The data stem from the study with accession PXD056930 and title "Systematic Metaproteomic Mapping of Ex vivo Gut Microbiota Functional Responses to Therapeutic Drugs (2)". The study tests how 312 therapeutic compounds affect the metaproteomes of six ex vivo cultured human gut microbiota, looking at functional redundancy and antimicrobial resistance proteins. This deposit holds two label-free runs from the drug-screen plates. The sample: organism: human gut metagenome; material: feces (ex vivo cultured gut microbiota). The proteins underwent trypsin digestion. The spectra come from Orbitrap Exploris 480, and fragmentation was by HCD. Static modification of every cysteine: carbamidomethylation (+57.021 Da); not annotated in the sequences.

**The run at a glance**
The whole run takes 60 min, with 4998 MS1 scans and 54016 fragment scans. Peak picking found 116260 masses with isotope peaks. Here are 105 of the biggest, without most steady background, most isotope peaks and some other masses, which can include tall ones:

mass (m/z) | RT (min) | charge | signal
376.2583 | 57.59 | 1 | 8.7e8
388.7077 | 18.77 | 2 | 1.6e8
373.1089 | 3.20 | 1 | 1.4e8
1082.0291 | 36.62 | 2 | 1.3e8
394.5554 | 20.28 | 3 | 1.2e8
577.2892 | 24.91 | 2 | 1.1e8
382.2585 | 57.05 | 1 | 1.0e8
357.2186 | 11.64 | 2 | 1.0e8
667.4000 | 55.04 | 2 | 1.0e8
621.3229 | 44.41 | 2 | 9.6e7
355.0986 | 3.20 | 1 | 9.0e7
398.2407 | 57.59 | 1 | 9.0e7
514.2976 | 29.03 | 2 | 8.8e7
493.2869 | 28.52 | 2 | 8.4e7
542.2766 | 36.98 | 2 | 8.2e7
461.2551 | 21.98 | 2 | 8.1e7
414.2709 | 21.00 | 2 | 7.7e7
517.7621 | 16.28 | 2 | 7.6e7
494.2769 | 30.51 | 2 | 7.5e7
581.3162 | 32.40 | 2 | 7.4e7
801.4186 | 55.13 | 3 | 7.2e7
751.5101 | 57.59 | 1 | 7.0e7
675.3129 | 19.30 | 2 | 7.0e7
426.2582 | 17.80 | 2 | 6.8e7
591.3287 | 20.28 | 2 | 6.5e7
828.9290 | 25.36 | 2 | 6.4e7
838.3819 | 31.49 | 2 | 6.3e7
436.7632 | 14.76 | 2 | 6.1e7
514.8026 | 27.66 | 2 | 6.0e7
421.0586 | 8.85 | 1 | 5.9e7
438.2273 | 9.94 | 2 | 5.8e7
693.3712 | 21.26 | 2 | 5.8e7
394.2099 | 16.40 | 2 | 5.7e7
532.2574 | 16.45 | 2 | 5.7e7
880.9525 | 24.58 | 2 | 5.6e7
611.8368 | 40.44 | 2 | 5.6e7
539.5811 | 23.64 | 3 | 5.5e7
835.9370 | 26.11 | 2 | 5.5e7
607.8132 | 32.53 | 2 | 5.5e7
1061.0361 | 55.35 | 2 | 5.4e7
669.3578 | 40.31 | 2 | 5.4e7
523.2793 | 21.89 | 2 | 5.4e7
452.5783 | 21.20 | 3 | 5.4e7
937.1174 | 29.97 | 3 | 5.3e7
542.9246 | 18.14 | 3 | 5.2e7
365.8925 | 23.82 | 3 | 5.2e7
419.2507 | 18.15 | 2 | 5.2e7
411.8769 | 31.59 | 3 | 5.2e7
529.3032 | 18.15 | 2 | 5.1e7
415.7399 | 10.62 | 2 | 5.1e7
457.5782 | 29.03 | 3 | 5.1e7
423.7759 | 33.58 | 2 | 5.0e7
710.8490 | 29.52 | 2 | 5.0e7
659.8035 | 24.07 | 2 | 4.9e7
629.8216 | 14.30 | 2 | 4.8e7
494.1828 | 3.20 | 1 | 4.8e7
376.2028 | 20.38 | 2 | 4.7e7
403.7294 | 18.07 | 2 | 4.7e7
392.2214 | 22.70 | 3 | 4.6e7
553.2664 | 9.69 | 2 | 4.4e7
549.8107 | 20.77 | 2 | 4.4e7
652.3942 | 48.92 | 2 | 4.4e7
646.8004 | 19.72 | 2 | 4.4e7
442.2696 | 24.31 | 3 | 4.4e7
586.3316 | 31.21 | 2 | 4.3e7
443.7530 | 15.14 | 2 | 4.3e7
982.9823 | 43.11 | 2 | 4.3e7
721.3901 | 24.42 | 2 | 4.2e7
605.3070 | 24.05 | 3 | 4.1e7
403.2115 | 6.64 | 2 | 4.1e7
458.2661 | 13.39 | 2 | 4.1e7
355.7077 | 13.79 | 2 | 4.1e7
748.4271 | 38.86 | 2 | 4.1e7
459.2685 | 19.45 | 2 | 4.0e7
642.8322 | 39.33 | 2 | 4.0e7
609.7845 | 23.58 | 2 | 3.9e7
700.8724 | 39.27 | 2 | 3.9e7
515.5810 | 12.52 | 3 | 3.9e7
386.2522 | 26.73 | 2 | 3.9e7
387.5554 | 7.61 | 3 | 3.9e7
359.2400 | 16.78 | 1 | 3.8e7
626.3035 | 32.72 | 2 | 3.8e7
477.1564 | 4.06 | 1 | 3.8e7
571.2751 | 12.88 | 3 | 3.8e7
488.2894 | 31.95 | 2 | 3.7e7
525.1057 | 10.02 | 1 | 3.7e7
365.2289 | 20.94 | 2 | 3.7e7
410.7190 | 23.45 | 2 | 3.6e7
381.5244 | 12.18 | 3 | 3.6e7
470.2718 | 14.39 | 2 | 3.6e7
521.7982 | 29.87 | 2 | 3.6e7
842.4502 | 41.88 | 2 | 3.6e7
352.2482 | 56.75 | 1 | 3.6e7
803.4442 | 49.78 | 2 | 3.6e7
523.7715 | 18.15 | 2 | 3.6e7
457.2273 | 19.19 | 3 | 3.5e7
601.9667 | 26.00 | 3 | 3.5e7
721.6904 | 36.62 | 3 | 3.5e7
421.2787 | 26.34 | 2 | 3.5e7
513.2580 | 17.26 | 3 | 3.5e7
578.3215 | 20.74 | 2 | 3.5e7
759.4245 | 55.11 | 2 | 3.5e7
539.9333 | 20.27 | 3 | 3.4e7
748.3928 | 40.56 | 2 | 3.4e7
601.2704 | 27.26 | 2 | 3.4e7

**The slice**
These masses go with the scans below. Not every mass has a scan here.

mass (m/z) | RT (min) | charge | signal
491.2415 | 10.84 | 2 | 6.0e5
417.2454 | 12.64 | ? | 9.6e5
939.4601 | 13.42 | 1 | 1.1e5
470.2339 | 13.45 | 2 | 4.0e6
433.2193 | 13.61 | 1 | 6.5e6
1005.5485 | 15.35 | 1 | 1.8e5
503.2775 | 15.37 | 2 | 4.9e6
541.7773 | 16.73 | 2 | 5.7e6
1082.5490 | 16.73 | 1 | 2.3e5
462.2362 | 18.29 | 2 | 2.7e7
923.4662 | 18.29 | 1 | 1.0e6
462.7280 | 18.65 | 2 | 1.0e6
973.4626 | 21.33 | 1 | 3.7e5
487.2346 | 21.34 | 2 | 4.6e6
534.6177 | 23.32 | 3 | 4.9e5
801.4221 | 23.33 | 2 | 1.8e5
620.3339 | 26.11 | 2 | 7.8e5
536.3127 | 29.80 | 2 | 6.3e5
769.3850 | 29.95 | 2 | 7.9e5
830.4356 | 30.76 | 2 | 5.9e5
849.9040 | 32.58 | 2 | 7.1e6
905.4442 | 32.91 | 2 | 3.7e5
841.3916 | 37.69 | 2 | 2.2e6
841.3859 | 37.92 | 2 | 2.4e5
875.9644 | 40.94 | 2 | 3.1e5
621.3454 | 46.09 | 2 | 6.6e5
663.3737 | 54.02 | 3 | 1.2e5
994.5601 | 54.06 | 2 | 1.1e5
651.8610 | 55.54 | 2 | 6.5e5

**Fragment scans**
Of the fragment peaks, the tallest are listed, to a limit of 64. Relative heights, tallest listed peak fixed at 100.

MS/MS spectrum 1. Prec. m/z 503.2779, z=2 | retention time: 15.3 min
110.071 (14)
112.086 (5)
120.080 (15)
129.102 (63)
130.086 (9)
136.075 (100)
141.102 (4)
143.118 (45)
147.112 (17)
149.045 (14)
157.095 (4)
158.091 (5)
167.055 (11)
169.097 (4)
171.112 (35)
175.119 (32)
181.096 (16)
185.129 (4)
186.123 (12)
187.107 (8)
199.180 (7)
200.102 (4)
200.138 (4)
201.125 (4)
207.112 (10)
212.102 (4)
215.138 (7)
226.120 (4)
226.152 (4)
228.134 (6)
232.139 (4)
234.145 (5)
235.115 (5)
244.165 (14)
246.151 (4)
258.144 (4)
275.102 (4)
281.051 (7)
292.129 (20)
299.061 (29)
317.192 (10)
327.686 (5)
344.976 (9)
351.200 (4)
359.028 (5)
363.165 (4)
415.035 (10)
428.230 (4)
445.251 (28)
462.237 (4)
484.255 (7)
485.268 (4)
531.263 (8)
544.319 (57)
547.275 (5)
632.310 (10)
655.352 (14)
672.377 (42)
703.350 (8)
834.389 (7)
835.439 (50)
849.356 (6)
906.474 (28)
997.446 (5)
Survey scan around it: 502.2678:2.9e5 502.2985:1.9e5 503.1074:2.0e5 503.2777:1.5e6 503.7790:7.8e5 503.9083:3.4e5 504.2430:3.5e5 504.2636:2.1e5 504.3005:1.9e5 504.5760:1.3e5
Candidate: VAYQVQAAR
Confidence in the match: confident, 99%
Other possibilities: n/a
Ions assigned: 112.086 is Imm-R-17, 136.075 is Imm-Y, 143.118 is a2, 158.091 is y1-17, 171.112 is b2, 175.119 is y1, 200.102 is QA internal, 200.138 is QV-28 internal, 228.134 is QV internal, 292.129 is YQ internal, 317.192 is y3, 363.165 is AYQ internal, 445.251 is y4, 462.237 is b4, 544.319 is y5, 655.352 is y6-17, 672.377 is y6, 835.439 is y7, 906.474 is y8
Likely interfering peptide: TPADKYMATGNQGR, 3+, precursor 503.91. Ions: 232.139 is y2, 531.263 is y5, 632.310 is y6, 703.350 is y7, 834.389 is y8, 997.446 is y9

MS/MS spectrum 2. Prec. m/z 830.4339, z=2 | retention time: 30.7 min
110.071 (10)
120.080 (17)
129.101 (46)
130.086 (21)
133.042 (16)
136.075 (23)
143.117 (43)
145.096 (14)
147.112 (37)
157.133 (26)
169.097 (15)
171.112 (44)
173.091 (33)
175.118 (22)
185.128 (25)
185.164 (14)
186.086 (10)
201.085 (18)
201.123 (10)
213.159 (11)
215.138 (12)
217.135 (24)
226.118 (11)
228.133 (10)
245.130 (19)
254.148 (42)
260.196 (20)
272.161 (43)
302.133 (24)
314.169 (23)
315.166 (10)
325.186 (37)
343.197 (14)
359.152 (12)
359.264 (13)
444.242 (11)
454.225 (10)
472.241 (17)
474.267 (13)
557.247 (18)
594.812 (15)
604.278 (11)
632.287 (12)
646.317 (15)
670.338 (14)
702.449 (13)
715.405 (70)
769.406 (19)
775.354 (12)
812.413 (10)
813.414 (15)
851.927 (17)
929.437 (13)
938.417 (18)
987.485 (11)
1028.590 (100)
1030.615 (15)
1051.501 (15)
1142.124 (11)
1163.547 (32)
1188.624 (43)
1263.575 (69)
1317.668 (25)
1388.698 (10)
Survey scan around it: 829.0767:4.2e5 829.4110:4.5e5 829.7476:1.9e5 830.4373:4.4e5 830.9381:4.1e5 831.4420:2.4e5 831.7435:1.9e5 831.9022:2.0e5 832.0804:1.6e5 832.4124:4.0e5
Candidate: GITAECPTQTEIVLK
Confidence in the match: confident, 99%
Other possibilities: n/a
Ions assigned: 129.101 is y1-18, 130.086 is y1-17, 133.042 is Imm-C(cam), 143.117 is a2, 147.112 is y1, 171.112 is b2, 254.148 is b3-18, 260.196 is y2, 272.161 is b3, 302.133 is TAE internal, 325.186 is b4-18, 343.197 is b4, 359.152 is QTE internal, 359.264 is y3, 444.242 is a5, 454.225 is b5-18, 472.241 is b5, 594.812 is y10^2, 670.338 is PTQTEI internal, 702.449 is y6, 1028.590 is y9, 1188.624 is y10, 1317.668 is y11, 1388.698 is y12

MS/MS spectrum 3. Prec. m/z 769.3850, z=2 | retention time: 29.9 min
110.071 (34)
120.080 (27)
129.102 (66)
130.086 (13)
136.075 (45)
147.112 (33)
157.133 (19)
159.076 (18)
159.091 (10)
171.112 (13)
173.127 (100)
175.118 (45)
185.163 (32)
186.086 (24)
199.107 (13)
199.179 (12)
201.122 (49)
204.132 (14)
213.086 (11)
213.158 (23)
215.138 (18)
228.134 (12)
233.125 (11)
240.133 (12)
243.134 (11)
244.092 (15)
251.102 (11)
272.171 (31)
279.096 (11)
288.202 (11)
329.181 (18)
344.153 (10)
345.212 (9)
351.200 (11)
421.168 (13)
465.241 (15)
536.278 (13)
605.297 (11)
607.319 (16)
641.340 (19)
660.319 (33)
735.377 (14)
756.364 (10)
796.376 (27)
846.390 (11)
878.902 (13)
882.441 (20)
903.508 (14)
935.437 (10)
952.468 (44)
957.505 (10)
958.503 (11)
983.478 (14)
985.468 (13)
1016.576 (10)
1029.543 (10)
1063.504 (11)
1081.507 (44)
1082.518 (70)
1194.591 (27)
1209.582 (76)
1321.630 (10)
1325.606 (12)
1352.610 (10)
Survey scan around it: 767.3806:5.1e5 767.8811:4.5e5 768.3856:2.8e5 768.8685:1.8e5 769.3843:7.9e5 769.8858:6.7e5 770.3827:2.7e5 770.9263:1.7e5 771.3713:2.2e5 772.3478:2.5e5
Candidate: TVQPETFQAANFGK
Confidence in the match: confident, 99%
Other possibilities: n/a
Ions assigned: 120.080 is Imm-F, 129.102 is y1-18, 130.086 is y1-17, 147.112 is y1, 173.127 is a2, 201.122 is b2, 204.132 is y2, 329.181 is b3, 351.200 is y3, 465.241 is y4, 536.278 is y5, 605.297 is y11^2, 607.319 is y6, 660.319 is y12-18^2, 735.377 is y7, 882.441 is y8, 983.478 is y9, 985.468 is b9-17, 1209.582 is y11

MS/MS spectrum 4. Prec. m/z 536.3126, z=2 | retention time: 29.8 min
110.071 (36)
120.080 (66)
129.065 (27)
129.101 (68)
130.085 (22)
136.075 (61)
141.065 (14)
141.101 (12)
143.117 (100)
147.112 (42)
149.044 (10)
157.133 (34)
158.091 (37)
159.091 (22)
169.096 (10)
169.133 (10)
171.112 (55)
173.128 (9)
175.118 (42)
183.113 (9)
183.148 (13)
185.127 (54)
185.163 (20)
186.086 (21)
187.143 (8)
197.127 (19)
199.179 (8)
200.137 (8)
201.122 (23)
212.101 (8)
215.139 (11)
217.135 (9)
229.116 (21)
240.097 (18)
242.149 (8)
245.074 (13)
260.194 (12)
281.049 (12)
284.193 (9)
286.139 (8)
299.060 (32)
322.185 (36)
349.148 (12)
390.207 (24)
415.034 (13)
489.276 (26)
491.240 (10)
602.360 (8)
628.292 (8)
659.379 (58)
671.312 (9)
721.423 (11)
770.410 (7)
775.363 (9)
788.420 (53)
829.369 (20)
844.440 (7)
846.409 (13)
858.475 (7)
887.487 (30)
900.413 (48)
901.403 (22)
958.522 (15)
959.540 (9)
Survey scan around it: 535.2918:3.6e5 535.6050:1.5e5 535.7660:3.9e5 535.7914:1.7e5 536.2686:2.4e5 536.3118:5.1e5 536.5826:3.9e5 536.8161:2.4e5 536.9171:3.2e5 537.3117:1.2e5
Candidate: LAVEGLVGSAR
Confidence in the match: confident, 98%
Other possibilities: n/a
Ions assigned: 157.133 is a2, 158.091 is y1-17, 175.118 is y1, 185.127 is b2, 284.193 is b3, 286.139 is VEG internal, 390.207 is y4, 489.276 is y5, 602.360 is y6, 659.379 is y7, 721.423 is b8-18, 770.410 is y8-18, 788.420 is y8, 887.487 is y9, 958.522 is y10

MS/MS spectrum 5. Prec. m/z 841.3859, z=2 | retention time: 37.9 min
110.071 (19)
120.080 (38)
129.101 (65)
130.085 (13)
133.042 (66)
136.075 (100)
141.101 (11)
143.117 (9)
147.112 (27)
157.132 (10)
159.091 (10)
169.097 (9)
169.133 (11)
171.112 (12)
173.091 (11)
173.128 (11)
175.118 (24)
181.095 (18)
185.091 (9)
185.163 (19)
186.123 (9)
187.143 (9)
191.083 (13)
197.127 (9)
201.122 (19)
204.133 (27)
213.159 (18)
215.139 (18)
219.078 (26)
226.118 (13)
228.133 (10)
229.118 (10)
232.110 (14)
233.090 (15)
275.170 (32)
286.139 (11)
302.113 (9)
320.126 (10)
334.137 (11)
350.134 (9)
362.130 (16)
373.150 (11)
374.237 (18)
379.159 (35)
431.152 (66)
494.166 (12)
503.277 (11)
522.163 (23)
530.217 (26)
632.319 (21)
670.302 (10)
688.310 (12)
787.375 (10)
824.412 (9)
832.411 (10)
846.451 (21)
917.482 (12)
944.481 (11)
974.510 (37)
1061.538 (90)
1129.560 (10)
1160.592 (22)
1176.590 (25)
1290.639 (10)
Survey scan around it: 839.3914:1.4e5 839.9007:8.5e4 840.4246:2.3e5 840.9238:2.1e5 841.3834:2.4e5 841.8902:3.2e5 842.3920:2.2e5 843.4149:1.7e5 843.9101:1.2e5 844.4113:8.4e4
Candidate: [Gln->pyro-Glu]-QSYCVSGATIEEVAGK
Confidence in the match: confident, 99%
Other possibilities: n/a
Ions assigned: 129.101 is y1-18, 130.085 is y1-17, 133.042 is Imm-C(cam), 136.075 is Imm-Y, 147.112 is y1, 186.123 is y2-18, 204.133 is y2, 228.133 is VAG internal, 275.170 is y3, 334.137 is a3, 362.130 is b3, 374.237 is y4, 494.166 is a4, 503.277 is y5, 522.163 is b4, 632.319 is y6, 846.451 is y8, 917.482 is y9, 974.510 is y10, 1061.538 is y11

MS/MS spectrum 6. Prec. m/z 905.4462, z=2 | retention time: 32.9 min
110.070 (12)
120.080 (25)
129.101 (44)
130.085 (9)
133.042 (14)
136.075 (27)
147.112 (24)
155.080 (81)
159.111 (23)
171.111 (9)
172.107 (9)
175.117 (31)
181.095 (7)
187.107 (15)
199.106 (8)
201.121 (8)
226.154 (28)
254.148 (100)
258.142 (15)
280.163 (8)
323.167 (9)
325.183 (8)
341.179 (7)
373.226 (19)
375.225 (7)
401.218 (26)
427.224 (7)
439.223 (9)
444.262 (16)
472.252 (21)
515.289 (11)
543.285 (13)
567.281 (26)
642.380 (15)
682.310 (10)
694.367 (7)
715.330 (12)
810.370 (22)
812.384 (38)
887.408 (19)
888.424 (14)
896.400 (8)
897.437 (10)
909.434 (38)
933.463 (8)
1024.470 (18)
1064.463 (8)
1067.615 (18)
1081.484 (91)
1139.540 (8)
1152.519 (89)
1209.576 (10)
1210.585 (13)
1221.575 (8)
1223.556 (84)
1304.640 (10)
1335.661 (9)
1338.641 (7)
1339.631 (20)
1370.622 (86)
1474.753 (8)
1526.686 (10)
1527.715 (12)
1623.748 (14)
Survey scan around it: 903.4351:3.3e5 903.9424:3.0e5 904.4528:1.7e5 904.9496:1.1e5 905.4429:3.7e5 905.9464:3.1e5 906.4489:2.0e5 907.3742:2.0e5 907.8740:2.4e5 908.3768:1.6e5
Candidate: SVPGVFAAGDVQDQTYR
Confidence in the match: confident, 99%
Other possibilities: n/a
Ions assigned: 120.080 is Imm-F, 136.075 is Imm-Y, 155.080 is PG internal, 159.111 is a2, 175.117 is y1, 187.107 is b2, 254.148 is VPG internal, 323.167 is b4-18, 341.179 is b4, 401.218 is PGVF internal, 439.223 is y3, 472.252 is PGVFA internal, 543.285 is PGVFAA internal, 567.281 is y4, 682.310 is y5, 810.370 is y6, 812.384 is y15^2, 909.434 is y7, 1024.470 is y8, 1064.463 is y9-17, 1081.484 is y9, 1152.519 is y10, 1223.556 is y11, 1370.622 is y12

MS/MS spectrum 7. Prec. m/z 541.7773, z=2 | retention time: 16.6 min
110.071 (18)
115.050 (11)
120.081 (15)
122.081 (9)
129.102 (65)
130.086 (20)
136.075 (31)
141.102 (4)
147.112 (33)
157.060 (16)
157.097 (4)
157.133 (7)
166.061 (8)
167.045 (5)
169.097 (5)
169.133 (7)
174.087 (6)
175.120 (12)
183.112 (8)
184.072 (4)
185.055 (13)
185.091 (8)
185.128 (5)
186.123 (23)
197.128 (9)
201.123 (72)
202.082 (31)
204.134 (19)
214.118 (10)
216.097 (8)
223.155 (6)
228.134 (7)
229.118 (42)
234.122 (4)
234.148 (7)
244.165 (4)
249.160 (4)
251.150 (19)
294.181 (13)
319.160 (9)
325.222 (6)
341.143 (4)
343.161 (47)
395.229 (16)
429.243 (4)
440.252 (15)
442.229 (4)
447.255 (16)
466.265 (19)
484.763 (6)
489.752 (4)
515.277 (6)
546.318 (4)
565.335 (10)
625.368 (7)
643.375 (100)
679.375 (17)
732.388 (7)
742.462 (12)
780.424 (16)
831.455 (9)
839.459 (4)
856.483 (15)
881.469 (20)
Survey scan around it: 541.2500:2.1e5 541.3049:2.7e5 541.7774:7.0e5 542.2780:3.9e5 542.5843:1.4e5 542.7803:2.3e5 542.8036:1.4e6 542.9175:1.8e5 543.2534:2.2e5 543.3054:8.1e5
Candidate: SNTTNVATFK
Confidence in the match: confident, 99%
Other possibilities: n/a
Ions assigned: 120.081 is Imm-F, 129.102 is y1-18, 130.086 is y1-17, 147.112 is y1, 174.087 is a2, 184.072 is b2-18, 185.055 is b2-17, 202.082 is b2, 294.181 is y2, 395.229 is y3, 466.265 is y4, 489.752 is y9-17^2, 565.335 is y5, 679.375 is y6, 780.424 is y7, 881.469 is y8

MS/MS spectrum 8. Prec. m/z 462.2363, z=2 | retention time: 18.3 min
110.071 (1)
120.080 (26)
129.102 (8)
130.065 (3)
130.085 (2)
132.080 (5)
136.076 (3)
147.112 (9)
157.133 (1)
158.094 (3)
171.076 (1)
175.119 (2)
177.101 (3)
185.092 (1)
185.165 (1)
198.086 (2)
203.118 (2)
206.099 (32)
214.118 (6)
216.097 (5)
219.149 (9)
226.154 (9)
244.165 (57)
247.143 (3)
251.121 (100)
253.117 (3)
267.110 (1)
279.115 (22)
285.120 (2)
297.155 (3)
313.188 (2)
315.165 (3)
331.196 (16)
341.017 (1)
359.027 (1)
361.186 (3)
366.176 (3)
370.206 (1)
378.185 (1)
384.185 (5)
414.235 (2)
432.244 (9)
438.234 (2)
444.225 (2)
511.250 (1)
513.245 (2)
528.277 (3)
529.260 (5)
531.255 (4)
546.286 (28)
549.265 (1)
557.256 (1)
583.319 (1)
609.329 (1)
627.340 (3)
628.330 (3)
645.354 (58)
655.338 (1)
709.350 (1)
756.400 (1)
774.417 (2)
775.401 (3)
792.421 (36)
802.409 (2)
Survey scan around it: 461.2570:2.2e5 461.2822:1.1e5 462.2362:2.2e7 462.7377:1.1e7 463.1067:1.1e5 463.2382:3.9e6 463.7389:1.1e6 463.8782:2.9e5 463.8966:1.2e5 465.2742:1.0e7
Candidate: MFVNTSPK
Confidence in the match: confident, 99%
Other possibilities: n/a
Ions assigned: 120.080 is Imm-F, 129.102 is y1-18, 130.085 is y1-17, 147.112 is y1, 185.092 is SP internal, 198.086 is NT-18 internal, 214.118 is VN internal, 216.097 is NT internal, 219.149 is FV-28 internal, 226.154 is y2-18, 244.165 is y2, 247.143 is FV internal, 251.121 is a2, 279.115 is b2, 297.155 is VNT-18 internal, 313.188 is y3-18, 315.165 is VNT internal, 331.196 is y3, 361.186 is FVN internal, 378.185 is b3, 414.235 is y4-18, 432.244 is y4, 528.277 is y5-18, 529.260 is y5-17, 546.286 is y5, 627.340 is y6-18, 628.330 is y6-17, 645.354 is y6, 774.417 is y7-18, 775.401 is y7-17, 792.421 is y7

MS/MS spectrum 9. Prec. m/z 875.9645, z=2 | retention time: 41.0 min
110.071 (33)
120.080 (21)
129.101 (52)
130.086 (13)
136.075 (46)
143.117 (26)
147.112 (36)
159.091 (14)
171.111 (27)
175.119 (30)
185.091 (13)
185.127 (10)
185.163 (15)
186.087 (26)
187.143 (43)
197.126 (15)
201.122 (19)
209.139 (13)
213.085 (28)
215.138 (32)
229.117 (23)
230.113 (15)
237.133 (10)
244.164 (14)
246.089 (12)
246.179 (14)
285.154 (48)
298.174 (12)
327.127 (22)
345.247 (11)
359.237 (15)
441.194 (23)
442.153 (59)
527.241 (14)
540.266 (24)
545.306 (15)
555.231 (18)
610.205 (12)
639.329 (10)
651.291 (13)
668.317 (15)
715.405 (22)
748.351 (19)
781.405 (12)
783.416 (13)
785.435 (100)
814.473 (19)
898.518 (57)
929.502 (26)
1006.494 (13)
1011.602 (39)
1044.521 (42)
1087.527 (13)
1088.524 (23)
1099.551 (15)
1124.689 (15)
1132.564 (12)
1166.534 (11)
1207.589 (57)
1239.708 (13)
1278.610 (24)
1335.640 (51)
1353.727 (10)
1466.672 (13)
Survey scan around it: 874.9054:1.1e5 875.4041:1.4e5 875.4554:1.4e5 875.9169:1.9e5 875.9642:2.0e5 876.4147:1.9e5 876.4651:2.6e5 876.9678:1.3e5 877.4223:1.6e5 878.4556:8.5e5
Candidate: ANPDNDLLLPDEVVVK
Confidence in the match: confident, 99%
Other possibilities: n/a
Ions assigned: 129.101 is y1-18, 130.086 is y1-17, 147.112 is y1, 186.087 is b2, 246.179 is y2, 327.127 is NPD internal, 345.247 is y3, 441.194 is PDEV internal, 442.153 is PDND internal, 540.266 is PDEVV internal, 610.205 is b6-17, 639.329 is PDEVVV internal, 668.317 is PDNDLL internal, 783.416 is y14^2, 785.435 is y7, 898.518 is y8, 1011.602 is y9, 1124.689 is y10, 1239.708 is y11

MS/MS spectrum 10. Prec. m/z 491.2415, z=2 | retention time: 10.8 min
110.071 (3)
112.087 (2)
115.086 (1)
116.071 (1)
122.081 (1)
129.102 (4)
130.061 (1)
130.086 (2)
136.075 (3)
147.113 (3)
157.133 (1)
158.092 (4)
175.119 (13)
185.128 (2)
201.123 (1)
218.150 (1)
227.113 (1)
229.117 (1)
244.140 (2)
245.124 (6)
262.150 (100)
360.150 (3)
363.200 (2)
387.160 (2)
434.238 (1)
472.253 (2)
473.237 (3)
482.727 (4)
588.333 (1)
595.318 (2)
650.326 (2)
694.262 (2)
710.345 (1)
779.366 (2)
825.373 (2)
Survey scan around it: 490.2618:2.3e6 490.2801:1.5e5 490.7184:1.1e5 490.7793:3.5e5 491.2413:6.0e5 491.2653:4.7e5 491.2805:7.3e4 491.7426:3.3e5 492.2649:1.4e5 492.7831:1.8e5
Candidate: RDDGSYIR
Confidence in the match: confident, 98%
Other possibilities: n/a
Ions assigned: 112.087 is Imm-R-17, 136.075 is Imm-Y, 158.092 is y1-17, 175.119 is y1, 244.140 is a2, 387.160 is b3, 434.238 is y3-17, 482.727 is prec-17^2, 595.318 is y5, 710.345 is y6, 825.373 is y7

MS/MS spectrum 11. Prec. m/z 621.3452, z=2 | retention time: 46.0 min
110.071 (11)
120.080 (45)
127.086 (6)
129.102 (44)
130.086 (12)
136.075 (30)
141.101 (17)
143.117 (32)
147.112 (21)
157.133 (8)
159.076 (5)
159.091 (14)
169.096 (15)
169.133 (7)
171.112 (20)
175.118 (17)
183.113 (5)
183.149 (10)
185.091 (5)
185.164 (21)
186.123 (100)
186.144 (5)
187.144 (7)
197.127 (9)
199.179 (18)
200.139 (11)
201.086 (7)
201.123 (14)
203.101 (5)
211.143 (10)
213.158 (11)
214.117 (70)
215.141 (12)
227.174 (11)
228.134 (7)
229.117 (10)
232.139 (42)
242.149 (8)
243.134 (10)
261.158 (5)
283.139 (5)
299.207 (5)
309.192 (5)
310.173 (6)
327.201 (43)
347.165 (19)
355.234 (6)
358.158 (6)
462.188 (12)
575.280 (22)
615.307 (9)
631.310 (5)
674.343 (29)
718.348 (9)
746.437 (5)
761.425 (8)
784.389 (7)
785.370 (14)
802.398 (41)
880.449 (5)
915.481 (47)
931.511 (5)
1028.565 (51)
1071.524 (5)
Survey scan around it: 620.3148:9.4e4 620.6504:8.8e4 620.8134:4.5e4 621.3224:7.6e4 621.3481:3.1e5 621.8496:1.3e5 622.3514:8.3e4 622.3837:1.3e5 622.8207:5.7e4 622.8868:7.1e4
Candidate: NVLLQVLDDGR
Confidence in the match: confident, 99%
Other possibilities: n/a
Ions assigned: 175.118 is y1, 185.164 is VL-28 internal, 186.123 is a2, 199.179 is LL-28 internal, 200.139 is QV-28 internal, 201.123 is LD-28 internal, 213.158 is VL internal, 214.117 is b2, 227.174 is LL internal, 228.134 is QV internal, 229.117 is LD internal, 232.139 is y2, 242.149 is LQ internal, 299.207 is a3, 309.192 is b3-18, 310.173 is b3-17, 327.201 is b3, 347.165 is y3, 355.234 is LLQ internal, 462.188 is y4, 575.280 is y5, 674.343 is y6, 784.389 is y7-18, 785.370 is y7-17, 802.398 is y7, 915.481 is y8, 1028.565 is y9

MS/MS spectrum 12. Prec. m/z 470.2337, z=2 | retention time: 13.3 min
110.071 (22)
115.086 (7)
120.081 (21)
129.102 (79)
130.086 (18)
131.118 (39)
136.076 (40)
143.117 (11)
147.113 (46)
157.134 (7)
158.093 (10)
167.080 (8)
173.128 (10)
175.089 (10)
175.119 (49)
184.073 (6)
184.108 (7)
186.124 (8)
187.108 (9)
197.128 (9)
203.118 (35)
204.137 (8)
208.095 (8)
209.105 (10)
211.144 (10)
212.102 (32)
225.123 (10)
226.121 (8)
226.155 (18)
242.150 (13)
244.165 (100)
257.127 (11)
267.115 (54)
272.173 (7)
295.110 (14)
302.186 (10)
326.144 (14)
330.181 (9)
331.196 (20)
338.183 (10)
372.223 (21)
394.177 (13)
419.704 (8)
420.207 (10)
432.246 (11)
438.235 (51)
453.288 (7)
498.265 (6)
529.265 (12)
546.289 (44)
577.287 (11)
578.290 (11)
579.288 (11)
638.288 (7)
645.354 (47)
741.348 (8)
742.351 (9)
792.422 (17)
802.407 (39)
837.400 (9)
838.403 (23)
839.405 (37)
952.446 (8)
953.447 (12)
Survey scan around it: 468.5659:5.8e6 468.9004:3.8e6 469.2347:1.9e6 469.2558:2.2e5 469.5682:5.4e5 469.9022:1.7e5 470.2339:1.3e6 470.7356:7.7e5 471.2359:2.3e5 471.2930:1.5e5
Relative to scan 8, this peptide measures about 15.99 Da heavier. The peaks in common include scan 8's y1, y2, y3, y4, y5, y6 and y7. Moved by the same mass: that scan's b2 to 295.110, b3 to 394.177.
Candidate: M[Oxidation]FVNTSPK
Confidence in the match: confident, 99%
Other possibilities: n/a
Ions assigned: 120.081 is Imm-F, 129.102 is y1-18, 130.086 is y1-17, 147.113 is y1, 226.155 is y2-18, 244.165 is y2, 267.115 is a2, 295.110 is b2, 330.181 is b3-64, 331.196 is y3, 394.177 is b3, 432.246 is y4, 438.235 is prec-64^2, 529.265 is y5-17, 546.289 is y5, 645.354 is y6, 792.422 is y7

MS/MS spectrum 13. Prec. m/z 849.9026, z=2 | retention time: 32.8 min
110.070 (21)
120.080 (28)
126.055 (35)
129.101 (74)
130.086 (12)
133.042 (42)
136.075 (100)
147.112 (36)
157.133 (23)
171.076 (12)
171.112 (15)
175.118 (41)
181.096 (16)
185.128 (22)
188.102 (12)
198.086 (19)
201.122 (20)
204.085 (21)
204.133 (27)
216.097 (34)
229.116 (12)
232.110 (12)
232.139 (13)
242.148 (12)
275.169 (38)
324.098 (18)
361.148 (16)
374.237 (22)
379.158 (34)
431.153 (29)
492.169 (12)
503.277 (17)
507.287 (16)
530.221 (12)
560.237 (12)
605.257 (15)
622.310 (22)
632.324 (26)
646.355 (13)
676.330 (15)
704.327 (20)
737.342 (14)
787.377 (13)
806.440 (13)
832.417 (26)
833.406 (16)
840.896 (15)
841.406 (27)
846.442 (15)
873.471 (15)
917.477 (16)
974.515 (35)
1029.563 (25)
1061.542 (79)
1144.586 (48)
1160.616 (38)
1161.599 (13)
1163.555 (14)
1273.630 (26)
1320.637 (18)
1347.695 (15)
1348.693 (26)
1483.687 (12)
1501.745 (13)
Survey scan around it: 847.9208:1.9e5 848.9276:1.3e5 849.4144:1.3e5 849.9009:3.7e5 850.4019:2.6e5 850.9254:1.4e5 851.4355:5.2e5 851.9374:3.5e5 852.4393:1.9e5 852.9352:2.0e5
Relative to scan 5, this peptide measures about 17.03 Da heavier. The peaks in common include that scan's y3, y4, y5, y6, y8, y9, y10 and y11. Shifted by that mass: that scan's b3 to 379.158.
Candidate: QSYCVSGATIEEVAGK
Confidence in the match: confident, 99%
Other possibilities: n/a
Ions assigned: 129.101 is y1-18, 130.086 is y1-17, 133.042 is Imm-C(cam), 136.075 is Imm-Y, 147.112 is y1, 171.112 is VA internal, 188.102 is a2, 198.086 is b2-18, 201.122 is EV-28 internal, 204.133 is y2, 216.097 is b2, 229.116 is EV internal, 275.169 is y3, 324.098 is YC internal, 361.148 is b3-18, 374.237 is y4, 379.158 is b3, 503.277 is y5, 632.324 is y6, 840.896 is prec-18^2, 846.442 is y8, 917.477 is y9, 974.515 is y10, 1061.542 is y11, 1160.616 is y12, 1320.637 is y13, 1483.687 is y14

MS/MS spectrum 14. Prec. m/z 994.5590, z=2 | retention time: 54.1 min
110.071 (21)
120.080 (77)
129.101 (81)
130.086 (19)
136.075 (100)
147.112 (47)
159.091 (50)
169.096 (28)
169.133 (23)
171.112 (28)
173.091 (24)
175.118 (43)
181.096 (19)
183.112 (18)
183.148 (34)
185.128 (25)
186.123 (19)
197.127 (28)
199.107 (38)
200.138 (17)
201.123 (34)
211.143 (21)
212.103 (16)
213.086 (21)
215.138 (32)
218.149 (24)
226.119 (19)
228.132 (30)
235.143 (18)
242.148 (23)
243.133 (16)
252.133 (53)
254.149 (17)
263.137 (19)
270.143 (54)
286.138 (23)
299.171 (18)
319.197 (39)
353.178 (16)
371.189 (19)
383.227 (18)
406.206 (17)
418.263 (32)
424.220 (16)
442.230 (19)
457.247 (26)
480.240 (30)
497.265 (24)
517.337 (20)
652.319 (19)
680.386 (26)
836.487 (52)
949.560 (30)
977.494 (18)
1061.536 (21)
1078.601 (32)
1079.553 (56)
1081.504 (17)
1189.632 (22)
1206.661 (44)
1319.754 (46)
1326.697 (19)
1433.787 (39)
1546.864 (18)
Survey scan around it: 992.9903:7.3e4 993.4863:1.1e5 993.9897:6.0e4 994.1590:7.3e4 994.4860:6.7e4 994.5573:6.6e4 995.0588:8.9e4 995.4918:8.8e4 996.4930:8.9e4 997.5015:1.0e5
Candidate: TAPTALNLQEIGVYVVTAK
Confidence in the match: confident, 99%
Other possibilities: n/a
Ions assigned: 129.101 is y1-18, 130.086 is y1-17, 136.075 is Imm-Y, 147.112 is y1, 169.096 is AP internal, 171.112 is IG internal, 173.091 is b2, 181.096 is PT-18 internal, 185.128 is AL internal, 199.107 is PT internal, 200.138 is y2-18, 201.123 is y2-17, 215.138 is EI-28 internal, 218.149 is y2, 228.132 is LN internal, 235.143 is VY-28 internal, 242.148 is a3, 243.133 is EI internal, 252.133 is b3-18, 263.137 is VY internal, 270.143 is b3, 299.171 is ALN internal, 319.197 is y3, 353.178 is b4-18, 371.189 is b4, 383.227 is PTAL internal, 418.263 is y4, 424.220 is b5-18, 442.230 is b5, 497.265 is PTALN internal, 517.337 is y5, 652.319 is b7-17, 680.386 is y6, 836.487 is y8, 949.560 is y9, 1078.601 is y10, 1189.632 is y11-17, 1206.661 is y11, 1319.754 is y12, 1433.787 is y13, 1546.864 is y14

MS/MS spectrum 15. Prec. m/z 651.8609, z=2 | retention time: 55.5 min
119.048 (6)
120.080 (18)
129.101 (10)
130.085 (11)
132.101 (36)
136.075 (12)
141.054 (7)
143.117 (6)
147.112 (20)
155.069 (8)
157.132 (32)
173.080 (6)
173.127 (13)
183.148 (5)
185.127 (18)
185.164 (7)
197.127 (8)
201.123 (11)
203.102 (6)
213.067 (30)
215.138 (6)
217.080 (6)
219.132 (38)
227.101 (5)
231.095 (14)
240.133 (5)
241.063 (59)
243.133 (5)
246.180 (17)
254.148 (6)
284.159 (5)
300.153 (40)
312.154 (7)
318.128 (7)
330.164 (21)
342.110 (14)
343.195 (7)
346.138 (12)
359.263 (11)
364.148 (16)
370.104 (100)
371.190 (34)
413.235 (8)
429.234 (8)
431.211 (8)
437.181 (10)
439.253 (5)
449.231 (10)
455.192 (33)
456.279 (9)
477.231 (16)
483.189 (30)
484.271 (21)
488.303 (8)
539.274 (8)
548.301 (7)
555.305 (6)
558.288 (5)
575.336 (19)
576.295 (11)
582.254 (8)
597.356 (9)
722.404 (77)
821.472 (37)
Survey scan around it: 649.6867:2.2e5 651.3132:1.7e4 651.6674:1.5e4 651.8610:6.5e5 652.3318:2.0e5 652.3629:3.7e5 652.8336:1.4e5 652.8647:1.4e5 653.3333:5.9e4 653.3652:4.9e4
Candidate: ALDAIIASVTESL
Confidence in the match: tentative, 50%
Other possibilities: ALDALIASVTESL (tentative, 50%)
I/L variants: identical fragment masses.
Ions assigned, assuming the first: 132.101 is y1, 157.132 is a2, 185.127 is b2, 201.123 is y2-18, 219.132 is y2, 300.153 is b3, 318.128 is TES internal, 330.164 is y3-18, 343.195 is a4, 371.190 is b4, 413.235 is LDAI internal, 431.211 is y4-18, 456.279 is a5, 484.271 is b5, 597.356 is b6

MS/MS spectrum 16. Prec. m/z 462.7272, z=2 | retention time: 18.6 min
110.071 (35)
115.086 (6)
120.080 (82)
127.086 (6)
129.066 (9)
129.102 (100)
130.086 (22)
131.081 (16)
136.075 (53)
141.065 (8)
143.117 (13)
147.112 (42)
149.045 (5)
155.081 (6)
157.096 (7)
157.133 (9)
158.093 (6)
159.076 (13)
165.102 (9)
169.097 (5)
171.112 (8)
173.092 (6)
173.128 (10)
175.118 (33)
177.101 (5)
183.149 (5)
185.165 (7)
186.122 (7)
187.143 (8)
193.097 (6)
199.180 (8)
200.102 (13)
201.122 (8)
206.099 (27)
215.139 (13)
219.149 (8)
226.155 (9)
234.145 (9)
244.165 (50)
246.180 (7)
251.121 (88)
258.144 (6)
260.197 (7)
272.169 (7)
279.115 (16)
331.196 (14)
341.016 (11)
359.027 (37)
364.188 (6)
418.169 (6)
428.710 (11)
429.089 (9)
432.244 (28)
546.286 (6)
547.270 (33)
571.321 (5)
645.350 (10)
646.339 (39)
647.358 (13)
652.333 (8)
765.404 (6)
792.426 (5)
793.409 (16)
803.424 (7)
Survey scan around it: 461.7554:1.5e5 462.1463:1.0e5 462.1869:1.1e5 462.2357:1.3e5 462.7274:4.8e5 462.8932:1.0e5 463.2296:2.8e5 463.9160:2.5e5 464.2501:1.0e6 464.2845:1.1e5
Compared with scan 8, the neutral mass is about 0.98 Da heavier. Recurring here: scan 8's b2, y1, y2, y3 and y4. Moved by the same mass: scan 8's y5 to 547.270, y6 to 646.339, y7 to 793.409.
Candidate: MFVN[Deamidated]TSPK
Confidence in the match: confident, 99%
Other possibilities: n/a
Ions assigned: 120.080 is Imm-F, 129.102 is y1-18, 130.086 is y1-17, 147.112 is y1, 226.155 is y2-18, 244.165 is y2, 251.121 is a2, 279.115 is b2, 331.196 is y3, 432.244 is y4, 547.270 is y5, 646.339 is y6, 793.409 is y7

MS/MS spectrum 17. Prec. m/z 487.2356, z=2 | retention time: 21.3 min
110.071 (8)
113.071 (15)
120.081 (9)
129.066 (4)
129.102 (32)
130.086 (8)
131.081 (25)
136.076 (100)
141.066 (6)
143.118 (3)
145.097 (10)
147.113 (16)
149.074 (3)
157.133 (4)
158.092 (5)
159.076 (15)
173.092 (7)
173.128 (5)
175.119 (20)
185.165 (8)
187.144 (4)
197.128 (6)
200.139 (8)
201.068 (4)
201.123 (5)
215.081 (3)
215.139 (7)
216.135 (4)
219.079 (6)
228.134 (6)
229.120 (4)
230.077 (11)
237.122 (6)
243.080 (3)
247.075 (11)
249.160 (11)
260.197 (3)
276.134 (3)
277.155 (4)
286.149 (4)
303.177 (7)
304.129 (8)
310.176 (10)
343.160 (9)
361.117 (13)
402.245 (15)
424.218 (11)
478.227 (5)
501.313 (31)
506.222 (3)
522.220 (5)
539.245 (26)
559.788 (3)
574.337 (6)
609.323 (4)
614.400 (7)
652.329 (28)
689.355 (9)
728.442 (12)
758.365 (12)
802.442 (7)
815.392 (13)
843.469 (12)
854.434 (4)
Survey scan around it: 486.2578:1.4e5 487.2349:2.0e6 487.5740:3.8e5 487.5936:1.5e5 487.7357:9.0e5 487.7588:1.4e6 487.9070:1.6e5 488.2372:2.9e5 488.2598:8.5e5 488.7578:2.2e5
Candidate: GTYLDNYK
Confidence in the match: confident, 99%
Other possibilities: n/a
Ions assigned: 129.102 is y1-18, 130.086 is y1-17, 131.081 is a2, 136.076 is Imm-Y, 141.066 is b2-18, 147.113 is y1, 159.076 is b2, 201.123 is LD-28 internal, 229.120 is LD internal, 230.077 is DN internal, 249.160 is YL-28 internal, 277.155 is YL internal, 304.129 is b3-18, 310.176 is y2, 343.160 is LDN internal, 424.218 is y3, 478.227 is prec-18^2, 506.222 is YLDN internal, 522.220 is y4-17, 539.245 is y4, 652.329 is y5, 815.392 is y6

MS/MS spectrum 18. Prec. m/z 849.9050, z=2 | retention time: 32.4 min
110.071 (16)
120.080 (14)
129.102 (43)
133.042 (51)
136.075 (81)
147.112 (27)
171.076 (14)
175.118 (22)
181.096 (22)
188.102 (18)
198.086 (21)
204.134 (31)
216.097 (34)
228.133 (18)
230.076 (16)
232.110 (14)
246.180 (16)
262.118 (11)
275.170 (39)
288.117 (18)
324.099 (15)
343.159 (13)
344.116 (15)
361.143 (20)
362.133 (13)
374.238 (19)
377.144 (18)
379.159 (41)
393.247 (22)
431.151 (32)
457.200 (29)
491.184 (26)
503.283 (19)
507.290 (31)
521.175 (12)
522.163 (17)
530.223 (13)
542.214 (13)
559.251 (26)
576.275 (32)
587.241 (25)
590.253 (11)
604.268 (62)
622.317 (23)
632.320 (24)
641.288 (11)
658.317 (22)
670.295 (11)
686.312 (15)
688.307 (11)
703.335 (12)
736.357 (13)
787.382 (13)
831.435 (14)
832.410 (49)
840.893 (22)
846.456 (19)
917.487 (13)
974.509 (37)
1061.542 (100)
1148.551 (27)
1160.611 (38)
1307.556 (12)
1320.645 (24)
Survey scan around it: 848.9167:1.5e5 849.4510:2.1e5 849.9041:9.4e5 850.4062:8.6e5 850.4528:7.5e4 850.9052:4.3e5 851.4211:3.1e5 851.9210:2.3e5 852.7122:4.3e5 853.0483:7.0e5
The same precursor as scan 13 and at about the same time. Shared peaks include that scan's y5, y6, y8, y9, y10, y11, y12 and y13.
Candidate: QSYCVSGATIEEVAGK
Confidence in the match: confident, 99%
Other possibilities: n/a
Ions assigned: 129.102 is y1-18, 133.042 is Imm-C(cam), 136.075 is Imm-Y, 147.112 is y1, 188.102 is a2, 198.086 is b2-18, 204.134 is y2, 216.097 is b2, 228.133 is VAG internal, 275.170 is y3, 324.099 is YC internal, 362.133 is b3-17, 374.238 is y4, 379.159 is b3, 503.283 is y5, 521.175 is b4-18, 522.163 is b4-17, 632.320 is y6, 840.893 is prec-18^2, 846.456 is y8, 917.487 is y9, 974.509 is y10, 1061.542 is y11, 1160.611 is y12, 1307.556 is b12-18, 1320.645 is y13

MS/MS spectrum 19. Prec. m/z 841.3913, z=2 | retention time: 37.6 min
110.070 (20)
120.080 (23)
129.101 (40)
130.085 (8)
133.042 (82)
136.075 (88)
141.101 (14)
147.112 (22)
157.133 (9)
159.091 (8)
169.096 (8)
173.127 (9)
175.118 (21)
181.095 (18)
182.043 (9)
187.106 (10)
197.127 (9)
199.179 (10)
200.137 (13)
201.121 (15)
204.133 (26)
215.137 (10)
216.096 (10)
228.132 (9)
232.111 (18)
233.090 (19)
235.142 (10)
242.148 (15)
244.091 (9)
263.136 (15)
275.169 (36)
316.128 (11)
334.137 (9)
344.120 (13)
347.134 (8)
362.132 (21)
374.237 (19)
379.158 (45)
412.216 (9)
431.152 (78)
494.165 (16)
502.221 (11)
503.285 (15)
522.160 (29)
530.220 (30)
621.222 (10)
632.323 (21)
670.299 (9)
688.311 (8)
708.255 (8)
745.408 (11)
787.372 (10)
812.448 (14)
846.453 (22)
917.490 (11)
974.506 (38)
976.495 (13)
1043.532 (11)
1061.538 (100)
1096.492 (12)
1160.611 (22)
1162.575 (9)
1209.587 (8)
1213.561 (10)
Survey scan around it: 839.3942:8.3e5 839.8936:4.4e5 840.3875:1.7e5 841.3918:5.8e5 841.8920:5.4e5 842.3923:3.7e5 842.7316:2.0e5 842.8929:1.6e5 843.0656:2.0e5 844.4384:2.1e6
Same precursor as scan 5 and at about the same time. The peaks in common include that scan's y3, y4, y5, y6, y8, y9, y10 and y11.
Candidate: [Gln->pyro-Glu]-QSYCVSGATIEEVAGK
Confidence in the match: confident, 99%
Other possibilities: n/a
Ions assigned: 129.101 is y1-18, 130.085 is y1-17, 133.042 is Imm-C(cam), 136.075 is Imm-Y, 147.112 is y1, 182.043 is b2-17, 187.106 is y2-17, 197.127 is TI-18 internal, 204.133 is y2, 215.137 is TI internal, 216.096 is SGA internal, 228.132 is VAG internal, 275.169 is y3, 334.137 is a3, 344.120 is b3-18, 347.134 is CVS internal, 362.132 is b3, 374.237 is y4, 494.165 is a4, 503.285 is y5, 522.160 is b4, 621.222 is b5, 632.323 is y6, 708.255 is b6, 745.408 is y7, 846.453 is y8, 917.490 is y9, 974.506 is y10, 1043.532 is y11-18, 1061.538 is y11, 1160.611 is y12

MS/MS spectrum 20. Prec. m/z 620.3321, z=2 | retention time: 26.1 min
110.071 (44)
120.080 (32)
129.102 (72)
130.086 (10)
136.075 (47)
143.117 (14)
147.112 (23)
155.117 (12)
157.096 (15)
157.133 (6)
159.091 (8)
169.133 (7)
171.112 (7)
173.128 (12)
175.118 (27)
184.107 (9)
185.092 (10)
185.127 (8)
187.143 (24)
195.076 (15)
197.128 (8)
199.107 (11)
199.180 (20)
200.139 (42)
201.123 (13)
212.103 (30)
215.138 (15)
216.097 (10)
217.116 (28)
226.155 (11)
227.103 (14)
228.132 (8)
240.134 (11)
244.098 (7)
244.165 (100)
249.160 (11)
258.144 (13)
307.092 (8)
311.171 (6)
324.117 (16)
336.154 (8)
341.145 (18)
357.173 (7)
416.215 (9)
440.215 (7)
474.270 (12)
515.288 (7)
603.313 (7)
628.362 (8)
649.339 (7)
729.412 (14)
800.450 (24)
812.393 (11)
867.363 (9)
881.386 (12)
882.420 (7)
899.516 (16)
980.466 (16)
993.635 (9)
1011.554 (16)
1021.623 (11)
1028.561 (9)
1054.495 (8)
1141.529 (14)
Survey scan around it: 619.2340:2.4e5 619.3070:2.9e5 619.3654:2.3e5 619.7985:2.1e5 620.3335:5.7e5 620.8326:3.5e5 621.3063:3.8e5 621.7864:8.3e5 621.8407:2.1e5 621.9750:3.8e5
Candidate: NPEVATLVGDPK
Confidence in the match: confident, 99%
Other possibilities: n/a
Ions assigned: 129.102 is y1-18, 130.086 is y1-17, 147.112 is y1, 184.107 is a2, 195.076 is b2-17, 212.103 is b2, 226.155 is y2-18, 244.165 is y2, 324.117 is b3-17, 341.145 is b3, 416.215 is y4, 440.215 is b4, 628.362 is y6, 729.412 is y7, 800.450 is y8, 899.516 is y9, 1028.561 is y10

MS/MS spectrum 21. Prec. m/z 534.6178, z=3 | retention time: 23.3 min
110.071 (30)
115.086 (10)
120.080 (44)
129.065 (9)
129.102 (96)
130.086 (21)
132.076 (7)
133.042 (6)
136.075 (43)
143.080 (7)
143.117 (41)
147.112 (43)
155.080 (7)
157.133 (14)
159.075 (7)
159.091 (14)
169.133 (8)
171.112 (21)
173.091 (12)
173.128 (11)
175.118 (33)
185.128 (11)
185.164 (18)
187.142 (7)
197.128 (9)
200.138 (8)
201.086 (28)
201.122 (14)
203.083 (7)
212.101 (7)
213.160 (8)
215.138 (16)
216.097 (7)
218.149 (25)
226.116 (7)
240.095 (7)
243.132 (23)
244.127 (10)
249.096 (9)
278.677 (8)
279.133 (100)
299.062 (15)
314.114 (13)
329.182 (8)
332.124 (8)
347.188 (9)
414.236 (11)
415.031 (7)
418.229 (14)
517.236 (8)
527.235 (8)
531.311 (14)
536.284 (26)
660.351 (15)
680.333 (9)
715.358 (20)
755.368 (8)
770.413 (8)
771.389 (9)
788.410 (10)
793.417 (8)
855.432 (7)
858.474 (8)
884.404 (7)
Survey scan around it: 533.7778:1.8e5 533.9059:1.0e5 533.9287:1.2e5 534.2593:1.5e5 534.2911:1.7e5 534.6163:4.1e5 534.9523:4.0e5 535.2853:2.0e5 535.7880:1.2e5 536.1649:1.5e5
Candidate: AVKDGITEQELAEAK
Confidence in the match: confident, 99%
Other possibilities: n/a
Ions assigned: 129.102 is y1-18, 130.086 is y1-17, 143.117 is a2, 147.112 is y1, 171.112 is b2, 200.138 is y2-18, 201.122 is y2-17, 218.149 is y2, 329.182 is y3-18, 347.188 is y3, 414.236 is b4, 418.229 is y4, 531.311 is y5, 660.351 is y6, 771.389 is y7-17, 788.410 is y7

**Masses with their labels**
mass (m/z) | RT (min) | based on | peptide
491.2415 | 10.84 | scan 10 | RDDGSYIR
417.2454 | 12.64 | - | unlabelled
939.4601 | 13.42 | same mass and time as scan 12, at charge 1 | M[Oxidation]FVNTSPK
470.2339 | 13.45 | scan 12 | M[Oxidation]FVNTSPK
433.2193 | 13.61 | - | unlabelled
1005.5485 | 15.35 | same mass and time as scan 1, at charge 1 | VAYQVQAAR
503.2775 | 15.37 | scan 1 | VAYQVQAAR
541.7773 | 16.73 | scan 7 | SNTTNVATFK
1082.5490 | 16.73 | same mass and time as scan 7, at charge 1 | SNTTNVATFK
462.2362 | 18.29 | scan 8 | MFVNTSPK
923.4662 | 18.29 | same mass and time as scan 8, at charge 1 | MFVNTSPK
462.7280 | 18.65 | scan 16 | MFVN[Deamidated]TSPK
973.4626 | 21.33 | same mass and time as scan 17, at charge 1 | GTYLDNYK
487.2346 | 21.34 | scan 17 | GTYLDNYK
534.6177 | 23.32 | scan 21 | AVKDGITEQELAEAK
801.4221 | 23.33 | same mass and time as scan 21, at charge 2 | AVKDGITEQELAEAK
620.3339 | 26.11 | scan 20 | NPEVATLVGDPK
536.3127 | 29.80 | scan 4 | LAVEGLVGSAR
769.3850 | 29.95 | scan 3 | TVQPETFQAANFGK
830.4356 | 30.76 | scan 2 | GITAECPTQTEIVLK
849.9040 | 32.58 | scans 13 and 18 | QSYCVSGATIEEVAGK
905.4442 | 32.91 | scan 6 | SVPGVFAAGDVQDQTYR
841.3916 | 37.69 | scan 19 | [Gln->pyro-Glu]-QSYCVSGATIEEVAGK
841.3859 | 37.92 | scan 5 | [Gln->pyro-Glu]-QSYCVSGATIEEVAGK
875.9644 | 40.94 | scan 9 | ANPDNDLLLPDEVVVK
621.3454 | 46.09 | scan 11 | NVLLQVLDDGR
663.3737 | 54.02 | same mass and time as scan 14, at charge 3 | TAPTALNLQEIGVYVVTAK
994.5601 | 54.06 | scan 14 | TAPTALNLQEIGVYVVTAK
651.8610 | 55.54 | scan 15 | ALDAIIASVTESL (I or L uncertain)